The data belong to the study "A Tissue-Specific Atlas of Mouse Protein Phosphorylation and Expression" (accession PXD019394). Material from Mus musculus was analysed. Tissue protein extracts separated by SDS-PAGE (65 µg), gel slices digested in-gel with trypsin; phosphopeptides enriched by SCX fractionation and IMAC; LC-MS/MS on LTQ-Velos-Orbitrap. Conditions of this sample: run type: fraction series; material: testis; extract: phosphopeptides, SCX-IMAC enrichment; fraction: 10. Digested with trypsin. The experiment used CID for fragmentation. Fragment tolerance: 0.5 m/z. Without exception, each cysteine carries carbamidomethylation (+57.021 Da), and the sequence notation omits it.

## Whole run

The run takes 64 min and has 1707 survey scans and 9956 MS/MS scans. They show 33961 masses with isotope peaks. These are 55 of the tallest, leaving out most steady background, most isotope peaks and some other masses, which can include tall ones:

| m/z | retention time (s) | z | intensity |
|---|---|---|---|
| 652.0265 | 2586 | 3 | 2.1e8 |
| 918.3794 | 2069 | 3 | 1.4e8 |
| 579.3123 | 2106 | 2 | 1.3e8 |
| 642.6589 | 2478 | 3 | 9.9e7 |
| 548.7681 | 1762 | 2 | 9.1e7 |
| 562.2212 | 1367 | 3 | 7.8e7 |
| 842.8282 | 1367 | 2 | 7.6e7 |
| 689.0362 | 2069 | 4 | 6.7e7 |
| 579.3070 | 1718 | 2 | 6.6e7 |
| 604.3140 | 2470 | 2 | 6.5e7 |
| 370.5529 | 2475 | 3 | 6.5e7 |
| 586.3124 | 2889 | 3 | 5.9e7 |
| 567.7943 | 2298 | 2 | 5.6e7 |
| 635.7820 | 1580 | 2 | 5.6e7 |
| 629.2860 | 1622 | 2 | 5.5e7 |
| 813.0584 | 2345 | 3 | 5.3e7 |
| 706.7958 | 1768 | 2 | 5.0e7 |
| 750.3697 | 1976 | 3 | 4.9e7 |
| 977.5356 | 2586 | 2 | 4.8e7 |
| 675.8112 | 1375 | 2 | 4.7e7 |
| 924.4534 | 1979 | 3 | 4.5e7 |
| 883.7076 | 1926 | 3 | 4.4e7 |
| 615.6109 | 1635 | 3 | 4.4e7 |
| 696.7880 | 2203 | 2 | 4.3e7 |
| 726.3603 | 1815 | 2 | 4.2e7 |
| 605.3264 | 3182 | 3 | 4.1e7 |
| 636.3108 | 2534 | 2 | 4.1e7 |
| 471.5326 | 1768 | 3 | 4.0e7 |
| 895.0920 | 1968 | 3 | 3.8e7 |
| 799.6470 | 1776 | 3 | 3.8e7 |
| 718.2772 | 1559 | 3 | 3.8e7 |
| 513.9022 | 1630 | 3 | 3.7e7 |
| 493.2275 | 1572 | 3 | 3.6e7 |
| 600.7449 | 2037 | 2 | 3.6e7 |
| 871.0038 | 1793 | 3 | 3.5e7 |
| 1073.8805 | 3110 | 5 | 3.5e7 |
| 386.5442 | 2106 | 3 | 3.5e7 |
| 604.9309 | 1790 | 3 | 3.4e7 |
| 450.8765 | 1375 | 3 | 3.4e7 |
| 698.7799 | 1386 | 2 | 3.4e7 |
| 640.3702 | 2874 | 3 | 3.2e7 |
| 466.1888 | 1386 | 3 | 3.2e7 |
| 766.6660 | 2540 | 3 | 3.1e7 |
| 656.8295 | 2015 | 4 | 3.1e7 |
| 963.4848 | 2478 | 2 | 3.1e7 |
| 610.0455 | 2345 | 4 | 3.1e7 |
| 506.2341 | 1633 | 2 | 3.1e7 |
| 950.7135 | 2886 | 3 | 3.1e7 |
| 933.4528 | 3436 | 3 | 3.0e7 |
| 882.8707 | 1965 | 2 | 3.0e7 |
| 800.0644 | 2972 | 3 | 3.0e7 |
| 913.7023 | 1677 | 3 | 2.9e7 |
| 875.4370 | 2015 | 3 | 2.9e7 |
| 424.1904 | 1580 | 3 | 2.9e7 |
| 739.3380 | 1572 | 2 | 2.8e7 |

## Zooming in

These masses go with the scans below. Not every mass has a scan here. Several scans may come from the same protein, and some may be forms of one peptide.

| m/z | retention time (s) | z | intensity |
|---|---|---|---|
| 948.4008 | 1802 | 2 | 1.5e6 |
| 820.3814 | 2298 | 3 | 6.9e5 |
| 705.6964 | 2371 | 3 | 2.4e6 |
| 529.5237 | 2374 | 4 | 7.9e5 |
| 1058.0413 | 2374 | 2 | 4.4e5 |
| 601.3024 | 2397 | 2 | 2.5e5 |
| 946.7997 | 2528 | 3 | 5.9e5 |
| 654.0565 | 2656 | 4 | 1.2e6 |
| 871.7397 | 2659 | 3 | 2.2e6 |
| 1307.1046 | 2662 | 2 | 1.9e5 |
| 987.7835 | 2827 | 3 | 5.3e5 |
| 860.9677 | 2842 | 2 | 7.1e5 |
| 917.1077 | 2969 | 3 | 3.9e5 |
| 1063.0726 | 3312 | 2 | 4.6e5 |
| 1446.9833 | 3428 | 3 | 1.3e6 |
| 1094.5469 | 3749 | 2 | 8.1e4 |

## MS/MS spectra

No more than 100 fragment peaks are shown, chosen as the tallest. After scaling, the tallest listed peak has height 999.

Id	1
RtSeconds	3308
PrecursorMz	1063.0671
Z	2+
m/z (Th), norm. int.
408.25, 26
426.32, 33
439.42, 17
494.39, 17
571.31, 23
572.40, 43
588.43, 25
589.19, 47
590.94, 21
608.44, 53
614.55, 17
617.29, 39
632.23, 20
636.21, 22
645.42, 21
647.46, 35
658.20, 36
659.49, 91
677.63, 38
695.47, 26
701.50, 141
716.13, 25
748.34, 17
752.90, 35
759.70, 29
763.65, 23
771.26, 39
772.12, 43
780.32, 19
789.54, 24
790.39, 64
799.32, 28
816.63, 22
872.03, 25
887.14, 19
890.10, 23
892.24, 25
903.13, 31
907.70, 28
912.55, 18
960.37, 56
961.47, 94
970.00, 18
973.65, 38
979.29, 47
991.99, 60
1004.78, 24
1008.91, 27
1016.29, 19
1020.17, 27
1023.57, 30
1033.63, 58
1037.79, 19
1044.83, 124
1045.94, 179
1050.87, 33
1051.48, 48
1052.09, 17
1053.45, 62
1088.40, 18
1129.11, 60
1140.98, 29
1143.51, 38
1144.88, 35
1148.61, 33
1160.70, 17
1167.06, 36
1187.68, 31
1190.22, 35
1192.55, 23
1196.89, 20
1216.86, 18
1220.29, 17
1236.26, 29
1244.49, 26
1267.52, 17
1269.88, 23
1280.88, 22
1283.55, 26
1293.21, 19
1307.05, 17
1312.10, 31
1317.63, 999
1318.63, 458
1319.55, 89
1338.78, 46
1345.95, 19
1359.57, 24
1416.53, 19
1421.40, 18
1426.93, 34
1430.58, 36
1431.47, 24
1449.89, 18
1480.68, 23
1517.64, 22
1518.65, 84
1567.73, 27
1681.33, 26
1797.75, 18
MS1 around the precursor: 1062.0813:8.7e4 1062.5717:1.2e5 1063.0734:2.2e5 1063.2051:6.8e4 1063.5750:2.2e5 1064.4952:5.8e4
Sequence: ELNSYSIPFLGSDISVVKR via the M+1 peak [strong, 85%]
Marked peaks: {"y5-NH3": 571.31, "y5": 588.43, "b5-H2O": 589.19, "y12²⁺": 659.49, "y6": 701.50, "b7-NH3": 790.39, "y7-NH3": 799.32, "y7": 816.63, "y9": 960.37, "b9": 1051.48, "y12": 1317.63, "y12 isotope": 1318.63, "b14-H2O": 1518.65}

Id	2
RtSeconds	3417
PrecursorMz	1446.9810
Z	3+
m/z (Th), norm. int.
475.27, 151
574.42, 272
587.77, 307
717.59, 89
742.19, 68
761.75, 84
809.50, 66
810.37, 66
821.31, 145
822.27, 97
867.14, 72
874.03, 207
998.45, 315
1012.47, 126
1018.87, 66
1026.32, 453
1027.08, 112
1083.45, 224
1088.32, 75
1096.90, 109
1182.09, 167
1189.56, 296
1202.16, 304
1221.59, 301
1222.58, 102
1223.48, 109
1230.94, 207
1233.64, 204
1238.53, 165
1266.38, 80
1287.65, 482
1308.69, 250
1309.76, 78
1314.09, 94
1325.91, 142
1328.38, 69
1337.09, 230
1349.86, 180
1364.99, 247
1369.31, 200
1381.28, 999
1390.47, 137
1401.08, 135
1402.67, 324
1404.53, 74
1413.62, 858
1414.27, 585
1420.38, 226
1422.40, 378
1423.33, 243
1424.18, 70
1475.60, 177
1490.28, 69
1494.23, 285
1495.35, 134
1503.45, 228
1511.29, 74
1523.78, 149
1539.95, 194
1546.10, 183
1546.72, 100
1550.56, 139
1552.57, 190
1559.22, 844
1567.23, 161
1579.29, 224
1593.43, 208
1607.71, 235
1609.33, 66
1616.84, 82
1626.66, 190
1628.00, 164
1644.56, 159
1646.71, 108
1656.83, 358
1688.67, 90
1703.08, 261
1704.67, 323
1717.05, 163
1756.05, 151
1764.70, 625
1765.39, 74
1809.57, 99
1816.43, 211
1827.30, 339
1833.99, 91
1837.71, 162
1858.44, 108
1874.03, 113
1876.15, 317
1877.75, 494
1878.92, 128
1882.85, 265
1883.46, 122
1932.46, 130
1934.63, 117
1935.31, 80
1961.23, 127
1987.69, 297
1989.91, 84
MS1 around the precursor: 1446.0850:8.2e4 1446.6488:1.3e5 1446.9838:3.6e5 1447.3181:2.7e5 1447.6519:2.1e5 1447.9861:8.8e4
Sequence: AFQKVPELLGPEDQLVLGPDQPEDEVGES(+79.97)S(+79.97)EEEPVESR via the M+1 peak [moderate, 75%]; else AFQKVPELLGPEDQLVLGPDQPEDEVGESS(+79.97)EEEPVES(+79.97)R via the M+1 peak [very weak, 20%]
Too few site-determining ions to place the modification firmly.
Marked peaks, taking the likeliest candidate: {"b9": 1026.32, "b10": 1083.45, "y20²⁺": 1202.16, "y21²⁺": 1230.94, "y22-H3PO4²⁺": 1238.53, "y22²⁺": 1287.65, "b24²⁺": 1308.69, "y23²⁺": 1337.09, "precursor-H3PO4³⁺": 1414.27, "b26²⁺": 1422.40, "y12": 1494.23, "b14": 1552.57, "y27²⁺ or y28-H3PO4²⁺": 1579.29, "y13": 1593.43, "y29-H3PO4²⁺": 1607.71, "y28²⁺": 1628.00, "y29²⁺": 1656.83, "b16": 1764.70, "b33-H3PO4²⁺": 1827.30, "y32²⁺ or y33-H3PO4²⁺": 1833.99, "b33²⁺": 1876.15, "b17": 1877.75, "b17 isotope": 1878.92, "y33²⁺": 1882.85, "y34²⁺": 1932.46, "b36-H3PO4²⁺": 1989.91}

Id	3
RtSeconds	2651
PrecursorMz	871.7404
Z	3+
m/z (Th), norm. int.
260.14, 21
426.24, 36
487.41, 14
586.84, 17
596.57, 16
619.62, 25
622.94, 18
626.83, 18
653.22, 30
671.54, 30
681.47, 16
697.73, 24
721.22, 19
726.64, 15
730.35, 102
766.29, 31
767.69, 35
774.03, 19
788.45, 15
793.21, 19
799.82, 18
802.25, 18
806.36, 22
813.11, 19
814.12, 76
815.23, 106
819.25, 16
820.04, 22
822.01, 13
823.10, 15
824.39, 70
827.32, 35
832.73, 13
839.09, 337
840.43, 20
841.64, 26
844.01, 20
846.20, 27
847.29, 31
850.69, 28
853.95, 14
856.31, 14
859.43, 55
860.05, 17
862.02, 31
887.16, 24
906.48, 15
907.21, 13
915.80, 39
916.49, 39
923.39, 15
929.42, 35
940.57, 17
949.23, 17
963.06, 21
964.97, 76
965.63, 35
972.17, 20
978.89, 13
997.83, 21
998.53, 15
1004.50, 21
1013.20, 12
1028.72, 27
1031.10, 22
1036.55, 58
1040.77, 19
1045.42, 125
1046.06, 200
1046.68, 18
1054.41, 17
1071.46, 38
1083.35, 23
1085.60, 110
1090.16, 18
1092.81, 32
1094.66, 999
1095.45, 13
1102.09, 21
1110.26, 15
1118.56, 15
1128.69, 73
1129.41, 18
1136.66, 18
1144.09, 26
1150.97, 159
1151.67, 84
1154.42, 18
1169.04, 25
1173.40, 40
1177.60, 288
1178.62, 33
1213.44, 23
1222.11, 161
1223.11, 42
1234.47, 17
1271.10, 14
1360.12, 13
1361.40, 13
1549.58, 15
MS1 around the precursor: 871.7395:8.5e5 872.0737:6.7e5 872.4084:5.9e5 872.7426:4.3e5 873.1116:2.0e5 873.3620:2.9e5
Sequence: VAAALPGMESTQDRS(+79.97)REDMIDIK [strong, 95%]
Marked peaks: {"y2": 260.14, "b5": 426.24, "y18³⁺": 730.35, "y21³⁺": 815.23, "precursor-H3PO4³⁺": 839.09, "b9": 840.43, "y13²⁺": 844.01, "y18-H3PO4²⁺": 1045.42, "y17²⁺": 1046.06, "y18-H2O²⁺": 1085.60, "y18²⁺": 1094.66, "y19-H3PO4²⁺": 1102.09, "b21-H3PO4²⁺": 1128.69, "y19²⁺": 1150.97, "b21²⁺ or y20-H2O²⁺": 1177.60, "y21²⁺": 1222.11}

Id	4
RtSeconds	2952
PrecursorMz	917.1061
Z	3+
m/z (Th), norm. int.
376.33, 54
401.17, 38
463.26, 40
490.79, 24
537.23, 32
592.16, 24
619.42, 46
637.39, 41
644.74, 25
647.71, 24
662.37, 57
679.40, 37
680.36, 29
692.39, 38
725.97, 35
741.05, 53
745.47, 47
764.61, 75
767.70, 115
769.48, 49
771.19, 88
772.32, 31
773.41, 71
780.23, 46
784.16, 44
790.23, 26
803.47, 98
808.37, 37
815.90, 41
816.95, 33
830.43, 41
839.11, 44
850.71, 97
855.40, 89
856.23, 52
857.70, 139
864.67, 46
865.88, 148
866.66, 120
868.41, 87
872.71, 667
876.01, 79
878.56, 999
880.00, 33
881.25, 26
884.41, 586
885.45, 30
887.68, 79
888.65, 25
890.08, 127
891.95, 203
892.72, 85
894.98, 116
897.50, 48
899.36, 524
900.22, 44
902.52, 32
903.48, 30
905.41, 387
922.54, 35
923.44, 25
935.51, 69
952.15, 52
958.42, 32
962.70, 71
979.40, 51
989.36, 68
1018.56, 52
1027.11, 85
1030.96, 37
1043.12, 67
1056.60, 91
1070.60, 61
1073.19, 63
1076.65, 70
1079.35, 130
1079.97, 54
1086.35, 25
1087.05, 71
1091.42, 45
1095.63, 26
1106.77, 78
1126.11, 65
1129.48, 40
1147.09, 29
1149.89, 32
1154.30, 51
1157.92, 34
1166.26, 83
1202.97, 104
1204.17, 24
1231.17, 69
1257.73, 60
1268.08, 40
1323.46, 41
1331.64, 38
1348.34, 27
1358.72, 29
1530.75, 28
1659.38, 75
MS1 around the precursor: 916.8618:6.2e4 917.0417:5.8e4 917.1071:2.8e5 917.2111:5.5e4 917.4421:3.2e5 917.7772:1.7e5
Sequence: ELVHLSELPPTPLHISEDSSS(+79.97)PER [moderate, 75%]; else ELVHLSELPPTPLHISEDS(+79.97)SSPER [very weak, 15%]; else ELVHLSELPPTPLHISEDSS(+79.97)SPER [very weak, 10%]
Too few site-determining ions to place the modification firmly.
Marked peaks, taking the likeliest candidate: {"y3": 401.17, "b6": 679.40, "y13²⁺": 767.70, "y21³⁺": 803.47, "b7": 808.37, "y16-H3PO4²⁺": 865.88, "precursor-H3PO4³⁺": 884.41, "y17-H3PO4²⁺": 922.54, "b9": 1018.56, "y18-H2O²⁺": 1027.11, "y19²⁺": 1079.35, "y20-H3PO4²⁺": 1087.05, "b21-H3PO4²⁺": 1126.11, "b21-H2O²⁺": 1166.26, "y11": 1323.46}

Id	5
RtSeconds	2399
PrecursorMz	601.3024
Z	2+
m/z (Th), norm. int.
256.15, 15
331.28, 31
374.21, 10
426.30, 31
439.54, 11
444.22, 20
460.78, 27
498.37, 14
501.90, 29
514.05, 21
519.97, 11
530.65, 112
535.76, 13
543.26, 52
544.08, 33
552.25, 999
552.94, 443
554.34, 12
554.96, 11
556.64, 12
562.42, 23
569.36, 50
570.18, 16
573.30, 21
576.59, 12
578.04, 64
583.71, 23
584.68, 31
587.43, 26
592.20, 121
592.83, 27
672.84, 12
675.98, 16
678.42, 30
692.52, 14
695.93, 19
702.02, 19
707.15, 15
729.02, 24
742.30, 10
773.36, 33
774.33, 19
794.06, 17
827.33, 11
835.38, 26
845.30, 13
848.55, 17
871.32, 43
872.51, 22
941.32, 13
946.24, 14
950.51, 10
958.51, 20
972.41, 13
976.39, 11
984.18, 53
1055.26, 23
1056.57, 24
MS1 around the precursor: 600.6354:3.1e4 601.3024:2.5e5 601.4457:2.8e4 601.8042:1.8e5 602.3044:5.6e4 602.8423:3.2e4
Sequence: unassigned

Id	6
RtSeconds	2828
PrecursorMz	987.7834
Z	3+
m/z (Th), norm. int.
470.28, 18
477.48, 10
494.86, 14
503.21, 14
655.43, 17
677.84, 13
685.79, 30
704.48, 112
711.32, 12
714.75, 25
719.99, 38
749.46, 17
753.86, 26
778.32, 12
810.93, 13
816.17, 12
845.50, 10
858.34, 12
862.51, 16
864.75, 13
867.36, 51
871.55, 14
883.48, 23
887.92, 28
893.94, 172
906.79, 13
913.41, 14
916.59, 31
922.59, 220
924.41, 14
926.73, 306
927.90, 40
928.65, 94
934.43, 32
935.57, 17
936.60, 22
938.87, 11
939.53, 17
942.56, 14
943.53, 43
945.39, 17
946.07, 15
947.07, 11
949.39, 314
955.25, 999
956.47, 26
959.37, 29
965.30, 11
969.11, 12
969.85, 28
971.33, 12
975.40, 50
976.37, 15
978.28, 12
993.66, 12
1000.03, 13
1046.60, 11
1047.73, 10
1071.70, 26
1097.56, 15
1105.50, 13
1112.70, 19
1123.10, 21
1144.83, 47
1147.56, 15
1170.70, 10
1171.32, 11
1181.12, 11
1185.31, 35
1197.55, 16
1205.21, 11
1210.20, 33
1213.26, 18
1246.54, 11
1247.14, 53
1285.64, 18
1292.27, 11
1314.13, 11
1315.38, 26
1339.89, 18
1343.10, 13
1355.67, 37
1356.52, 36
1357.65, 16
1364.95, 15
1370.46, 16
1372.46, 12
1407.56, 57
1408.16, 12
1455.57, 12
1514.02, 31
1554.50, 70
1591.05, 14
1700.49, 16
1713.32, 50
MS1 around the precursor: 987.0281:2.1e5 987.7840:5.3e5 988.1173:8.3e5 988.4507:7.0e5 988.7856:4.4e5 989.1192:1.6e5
Sequence: LAPGSS(+79.97)RES(+79.97)CHIVPEMHQALMPVVR [very weak, 35%]; else LAPGS(+79.97)SRES(+79.97)CHIVPEMHQALMPVVR [very weak, 35%]; else LAPGS(+79.97)S(+79.97)RESCHIVPEMHQALMPVVR [very weak, 20%]
Too few site-determining ions to place the modification firmly.
Marked peaks, taking the likeliest candidate: {"y12²⁺": 704.48, "y13²⁺": 753.86, "y23-H3PO4³⁺ or y22³⁺": 893.94, "y23³⁺": 926.73, "precursor-H3PO4³⁺": 955.25, "y16²⁺": 959.37, "y19²⁺": 1185.31, "y12": 1407.56, "b13": 1554.50}

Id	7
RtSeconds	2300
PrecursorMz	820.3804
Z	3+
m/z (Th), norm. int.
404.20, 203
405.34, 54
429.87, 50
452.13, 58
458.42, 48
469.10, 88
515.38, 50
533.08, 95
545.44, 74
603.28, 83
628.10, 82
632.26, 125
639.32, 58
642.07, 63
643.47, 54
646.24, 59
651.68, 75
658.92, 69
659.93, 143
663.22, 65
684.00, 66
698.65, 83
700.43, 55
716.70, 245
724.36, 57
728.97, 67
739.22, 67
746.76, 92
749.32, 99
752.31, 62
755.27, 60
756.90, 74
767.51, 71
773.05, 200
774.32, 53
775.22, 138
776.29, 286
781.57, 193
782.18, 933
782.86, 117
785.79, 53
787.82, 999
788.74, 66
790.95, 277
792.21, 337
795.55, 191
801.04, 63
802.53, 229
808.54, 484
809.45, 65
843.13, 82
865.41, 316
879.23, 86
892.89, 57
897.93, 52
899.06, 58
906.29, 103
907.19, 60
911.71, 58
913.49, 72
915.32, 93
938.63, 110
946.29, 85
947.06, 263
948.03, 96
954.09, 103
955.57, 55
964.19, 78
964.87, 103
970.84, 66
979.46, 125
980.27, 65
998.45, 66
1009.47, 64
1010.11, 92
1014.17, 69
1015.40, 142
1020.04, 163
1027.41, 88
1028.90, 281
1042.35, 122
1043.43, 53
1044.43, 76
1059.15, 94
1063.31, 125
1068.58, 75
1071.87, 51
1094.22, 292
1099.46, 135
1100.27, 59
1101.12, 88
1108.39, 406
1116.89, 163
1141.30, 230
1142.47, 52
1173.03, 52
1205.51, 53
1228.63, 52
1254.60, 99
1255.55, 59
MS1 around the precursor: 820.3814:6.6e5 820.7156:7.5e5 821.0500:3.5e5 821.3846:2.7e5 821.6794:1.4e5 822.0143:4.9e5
Sequence: VKATS(+79.97)PKSPSAALNDS(+79.97)LVECPK [moderate, 80%]; else VKAT(+79.97)SPKSPSAALNDS(+79.97)LVECPK [very weak, 10%]
Too few site-determining ions to place the modification firmly.
Marked peaks, taking the likeliest candidate: {"y3": 404.20, "y3 isotope": 405.34, "b5-H3PO4": 469.10, "y4": 533.08, "b12²⁺": 603.28, "y5": 632.26, "b6-H2O": 646.24, "b13²⁺": 659.93, "y11²⁺": 663.22, "y12²⁺": 698.65, "b14²⁺": 716.70, "b7-NH3": 775.22, "precursor-H3PO4³⁺": 787.82, "y14²⁺": 790.95, "b7": 792.21, "b16-H3PO4²⁺": 808.54, "b17-H3PO4²⁺": 865.41, "b8": 879.23, "y17²⁺": 947.06, "b19-H3PO4²⁺": 979.46, "y8": 1027.41, "b19²⁺": 1028.90, "b10": 1063.31, "b20-H2O²⁺": 1099.46, "b20²⁺": 1108.39, "y20²⁺": 1116.89, "y9": 1141.30, "y9 isotope": 1142.47, "b12": 1205.51, "y10": 1254.60, "y10 isotope": 1255.55}

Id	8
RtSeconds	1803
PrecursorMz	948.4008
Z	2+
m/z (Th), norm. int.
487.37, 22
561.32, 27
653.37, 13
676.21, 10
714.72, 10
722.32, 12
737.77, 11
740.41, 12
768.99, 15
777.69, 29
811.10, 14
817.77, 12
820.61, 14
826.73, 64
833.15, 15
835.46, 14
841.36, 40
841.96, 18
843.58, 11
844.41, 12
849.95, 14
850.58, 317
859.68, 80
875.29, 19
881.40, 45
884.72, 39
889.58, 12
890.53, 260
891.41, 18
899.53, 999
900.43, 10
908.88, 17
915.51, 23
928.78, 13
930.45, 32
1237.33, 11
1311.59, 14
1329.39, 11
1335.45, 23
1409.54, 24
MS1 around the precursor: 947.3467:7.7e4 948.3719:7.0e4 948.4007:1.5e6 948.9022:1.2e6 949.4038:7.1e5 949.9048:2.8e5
Sequence: WGSRPS(+79.97)SS(+79.97)KSDTALEK [very weak, 35%]; else WGSRPSS(+79.97)S(+79.97)KSDTALEK [very weak, 25%]; else WGSRPS(+79.97)S(+79.97)SKSDTALEK [very weak, 15%]; else WGSRPS(+79.97)SSKS(+79.97)DTALEK [very weak, 5%]
Too few site-determining ions to place the modification firmly.
Marked peaks, taking the likeliest candidate: {"b4": 487.37, "y5": 561.32, "b6-H3PO4": 653.37, "b7-H3PO4": 740.41, "precursor-H3PO4²⁺": 899.53, "y12-H3PO4": 1311.59, "b11": 1335.45}

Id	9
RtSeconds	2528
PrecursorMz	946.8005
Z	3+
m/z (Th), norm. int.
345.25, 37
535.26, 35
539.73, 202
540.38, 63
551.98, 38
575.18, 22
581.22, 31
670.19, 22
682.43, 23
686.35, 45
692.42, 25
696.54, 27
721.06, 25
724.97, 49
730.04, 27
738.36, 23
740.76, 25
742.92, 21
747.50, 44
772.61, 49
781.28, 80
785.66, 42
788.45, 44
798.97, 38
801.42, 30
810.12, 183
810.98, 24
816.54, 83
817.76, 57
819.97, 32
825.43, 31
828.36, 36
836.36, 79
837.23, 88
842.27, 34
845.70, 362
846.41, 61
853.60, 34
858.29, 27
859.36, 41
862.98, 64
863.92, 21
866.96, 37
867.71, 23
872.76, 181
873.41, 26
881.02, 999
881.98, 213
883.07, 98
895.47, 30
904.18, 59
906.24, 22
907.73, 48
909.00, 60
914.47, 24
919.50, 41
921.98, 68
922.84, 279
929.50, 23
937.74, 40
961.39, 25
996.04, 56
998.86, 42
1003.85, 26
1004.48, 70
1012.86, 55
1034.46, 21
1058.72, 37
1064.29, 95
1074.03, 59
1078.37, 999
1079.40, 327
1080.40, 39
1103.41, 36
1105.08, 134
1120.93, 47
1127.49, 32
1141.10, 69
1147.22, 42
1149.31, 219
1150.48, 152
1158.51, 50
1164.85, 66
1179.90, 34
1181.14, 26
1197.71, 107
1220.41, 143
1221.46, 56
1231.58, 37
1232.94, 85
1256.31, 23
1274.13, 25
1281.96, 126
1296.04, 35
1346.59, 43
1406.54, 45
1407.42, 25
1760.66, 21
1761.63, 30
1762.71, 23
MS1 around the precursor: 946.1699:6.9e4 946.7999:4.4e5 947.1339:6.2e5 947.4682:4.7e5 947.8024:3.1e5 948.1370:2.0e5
Sequence: LAQPLHACLVQNSGEAAPQDYEAVTR [very strong, 99%]
Marked peaks: {"y9²⁺": 539.73, "b15²⁺": 810.12, "b16²⁺": 845.70, "b8-H2O": 873.41, "b17²⁺": 881.02, "b18²⁺": 929.50, "b9": 1004.48, "y9": 1078.37, "y9 isotope": 1079.40, "b10": 1103.41, "y10": 1149.31, "y10 isotope": 1150.48, "y21²⁺": 1158.51, "y11": 1220.41, "y11 isotope": 1221.46, "b11": 1231.58, "b23²⁺": 1232.94, "b24²⁺": 1281.96, "y13": 1406.54, "y13 isotope": 1407.42, "b17": 1760.66}

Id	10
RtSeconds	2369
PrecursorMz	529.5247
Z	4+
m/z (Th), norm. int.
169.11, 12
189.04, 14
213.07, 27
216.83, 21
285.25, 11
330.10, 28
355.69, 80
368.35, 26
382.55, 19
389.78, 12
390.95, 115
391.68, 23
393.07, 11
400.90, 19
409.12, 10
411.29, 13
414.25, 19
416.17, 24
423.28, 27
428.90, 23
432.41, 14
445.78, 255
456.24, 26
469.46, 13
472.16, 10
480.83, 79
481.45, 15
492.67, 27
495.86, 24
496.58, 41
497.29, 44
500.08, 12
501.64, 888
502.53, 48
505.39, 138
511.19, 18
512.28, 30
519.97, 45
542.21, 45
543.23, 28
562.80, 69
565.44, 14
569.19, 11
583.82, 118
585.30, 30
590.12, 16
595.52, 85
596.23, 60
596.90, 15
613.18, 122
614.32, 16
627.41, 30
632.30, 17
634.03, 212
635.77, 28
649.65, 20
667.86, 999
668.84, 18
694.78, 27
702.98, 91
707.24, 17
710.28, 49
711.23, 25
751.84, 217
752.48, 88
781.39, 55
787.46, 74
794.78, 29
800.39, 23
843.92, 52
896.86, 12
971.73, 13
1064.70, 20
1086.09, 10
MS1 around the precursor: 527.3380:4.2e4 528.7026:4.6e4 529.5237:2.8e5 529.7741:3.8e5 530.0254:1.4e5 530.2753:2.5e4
Sequence: SELVLAPAPAPAATHS(+79.97)PLHR [strong, 90%]; else SELVLAPAPAPAAT(+79.97)HSPLHR [very weak, 10%]
Too few site-determining ions to place the modification firmly.
Marked peaks, taking the likeliest candidate: {"y3²⁺": 213.07, "b2": 216.83, "b3": 330.10, "b7²⁺": 355.69, "y12³⁺": 445.78, "y14³⁺": 501.64, "b5": 542.21, "y10²⁺": 583.82, "b6": 613.18, "b6 isotope": 614.32, "y18³⁺": 634.03, "y12²⁺": 667.86, "y14-H3PO4²⁺ or y13²⁺": 702.98, "b7": 710.28, "b7 isotope": 711.23, "y14²⁺": 751.84, "b8": 781.39, "y15²⁺": 787.46, "y16-H3PO4²⁺": 794.78, "y16²⁺": 843.92}

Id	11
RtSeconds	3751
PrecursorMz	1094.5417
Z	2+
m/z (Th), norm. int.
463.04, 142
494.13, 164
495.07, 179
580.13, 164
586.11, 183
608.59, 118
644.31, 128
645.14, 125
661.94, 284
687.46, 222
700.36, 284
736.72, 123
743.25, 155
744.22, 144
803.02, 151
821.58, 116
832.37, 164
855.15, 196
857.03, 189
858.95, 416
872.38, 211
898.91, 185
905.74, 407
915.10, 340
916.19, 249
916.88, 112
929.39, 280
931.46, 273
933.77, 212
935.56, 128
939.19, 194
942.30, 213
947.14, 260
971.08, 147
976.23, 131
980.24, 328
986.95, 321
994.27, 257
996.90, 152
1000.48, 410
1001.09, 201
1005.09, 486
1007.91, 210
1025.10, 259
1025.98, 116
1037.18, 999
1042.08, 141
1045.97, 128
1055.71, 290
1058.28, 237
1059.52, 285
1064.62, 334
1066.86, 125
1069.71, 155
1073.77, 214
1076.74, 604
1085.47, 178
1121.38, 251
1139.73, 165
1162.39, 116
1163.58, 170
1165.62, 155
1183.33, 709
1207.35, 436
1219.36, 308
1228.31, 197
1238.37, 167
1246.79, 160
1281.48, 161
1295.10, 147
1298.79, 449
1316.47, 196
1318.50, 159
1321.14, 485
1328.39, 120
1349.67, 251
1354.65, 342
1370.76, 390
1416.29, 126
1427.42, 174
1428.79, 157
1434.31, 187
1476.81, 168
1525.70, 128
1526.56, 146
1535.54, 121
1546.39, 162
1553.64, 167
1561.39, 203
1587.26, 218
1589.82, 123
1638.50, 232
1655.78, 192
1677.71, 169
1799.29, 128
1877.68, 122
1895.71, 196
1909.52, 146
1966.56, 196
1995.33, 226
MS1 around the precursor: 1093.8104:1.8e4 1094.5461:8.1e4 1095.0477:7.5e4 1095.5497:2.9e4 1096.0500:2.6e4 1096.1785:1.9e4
Sequence: GMTENEVEDKLTSFITVFK [very strong, 99%]
Marked peaks: {"y4": 494.13, "b6": 661.94, "y8": 942.30, "y17²⁺": 1000.48, "b9": 1005.09, "precursor-H2O²⁺": 1085.47, "y10": 1183.33, "b11-H2O": 1228.31, "y11-NH3": 1281.48, "y11": 1298.79, "y12": 1427.42, "b13": 1434.31, "y13": 1526.56, "y14": 1655.78, "b17-NH3": 1877.68}

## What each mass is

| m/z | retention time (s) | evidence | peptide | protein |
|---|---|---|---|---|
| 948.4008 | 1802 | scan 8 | WGSRPS(+79.97)SS(+79.97)KSDTALEK (site uncertain) | Cep55 |
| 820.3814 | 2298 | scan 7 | VKATS(+79.97)PKSPSAALNDS(+79.97)LVECPK (site uncertain) | Cep55 |
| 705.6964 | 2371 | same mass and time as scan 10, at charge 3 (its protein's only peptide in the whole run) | SELVLAPAPAPAATHS(+79.97)PLHR (site uncertain) | Sphk2 (rests on one peptide) |
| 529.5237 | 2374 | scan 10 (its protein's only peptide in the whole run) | SELVLAPAPAPAATHS(+79.97)PLHR (site uncertain) | Sphk2 (rests on one peptide) |
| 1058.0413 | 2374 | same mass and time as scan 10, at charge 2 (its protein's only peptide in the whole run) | SELVLAPAPAPAATHS(+79.97)PLHR (site uncertain) | Sphk2 (rests on one peptide) |
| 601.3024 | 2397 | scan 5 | unknown | - |
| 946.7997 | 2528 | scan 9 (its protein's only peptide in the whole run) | LAQPLHACLVQNSGEAAPQDYEAVTR | Espl1 (rests on one peptide) |
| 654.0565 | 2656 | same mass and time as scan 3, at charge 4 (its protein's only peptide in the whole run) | VAAALPGMESTQDRS(+79.97)REDMIDIK | Rab6a (rests on one peptide) |
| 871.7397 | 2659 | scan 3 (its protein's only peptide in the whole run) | VAAALPGMESTQDRS(+79.97)REDMIDIK | Rab6a (rests on one peptide) |
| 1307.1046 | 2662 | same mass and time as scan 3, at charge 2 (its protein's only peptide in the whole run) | VAAALPGMESTQDRS(+79.97)REDMIDIK | Rab6a (rests on one peptide) |
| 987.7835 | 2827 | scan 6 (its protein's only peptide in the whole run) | LAPGSS(+79.97)RES(+79.97)CHIVPEMHQALMPVVR (site uncertain) | Kash5 (rests on one peptide) |
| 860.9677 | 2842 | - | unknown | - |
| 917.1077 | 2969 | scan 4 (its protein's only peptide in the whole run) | ELVHLSELPPTPLHISEDSSS(+79.97)PER (site uncertain) | Sirt1 (rests on one peptide) |
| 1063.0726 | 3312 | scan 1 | ELNSYSIPFLGSDISVVKR via the M+1 peak | Sccpdh |
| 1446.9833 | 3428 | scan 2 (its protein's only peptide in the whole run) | AFQKVPELLGPEDQLVLGPDQPEDEVGES(+79.97)S(+79.97)EEEPVESR via the M+1 peak (site uncertain) | Cavin3 (rests on one peptide) |
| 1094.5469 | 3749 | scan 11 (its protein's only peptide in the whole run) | GMTENEVEDKLTSFITVFK | Cul2 (rests on one peptide) |

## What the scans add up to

- Scans 7 and 8: 2 peptides of Centrosomal protein of 55 kDa (Cep55, Q8BT07). These scans cover residues 14-29 and 419-440 of its 462 residues.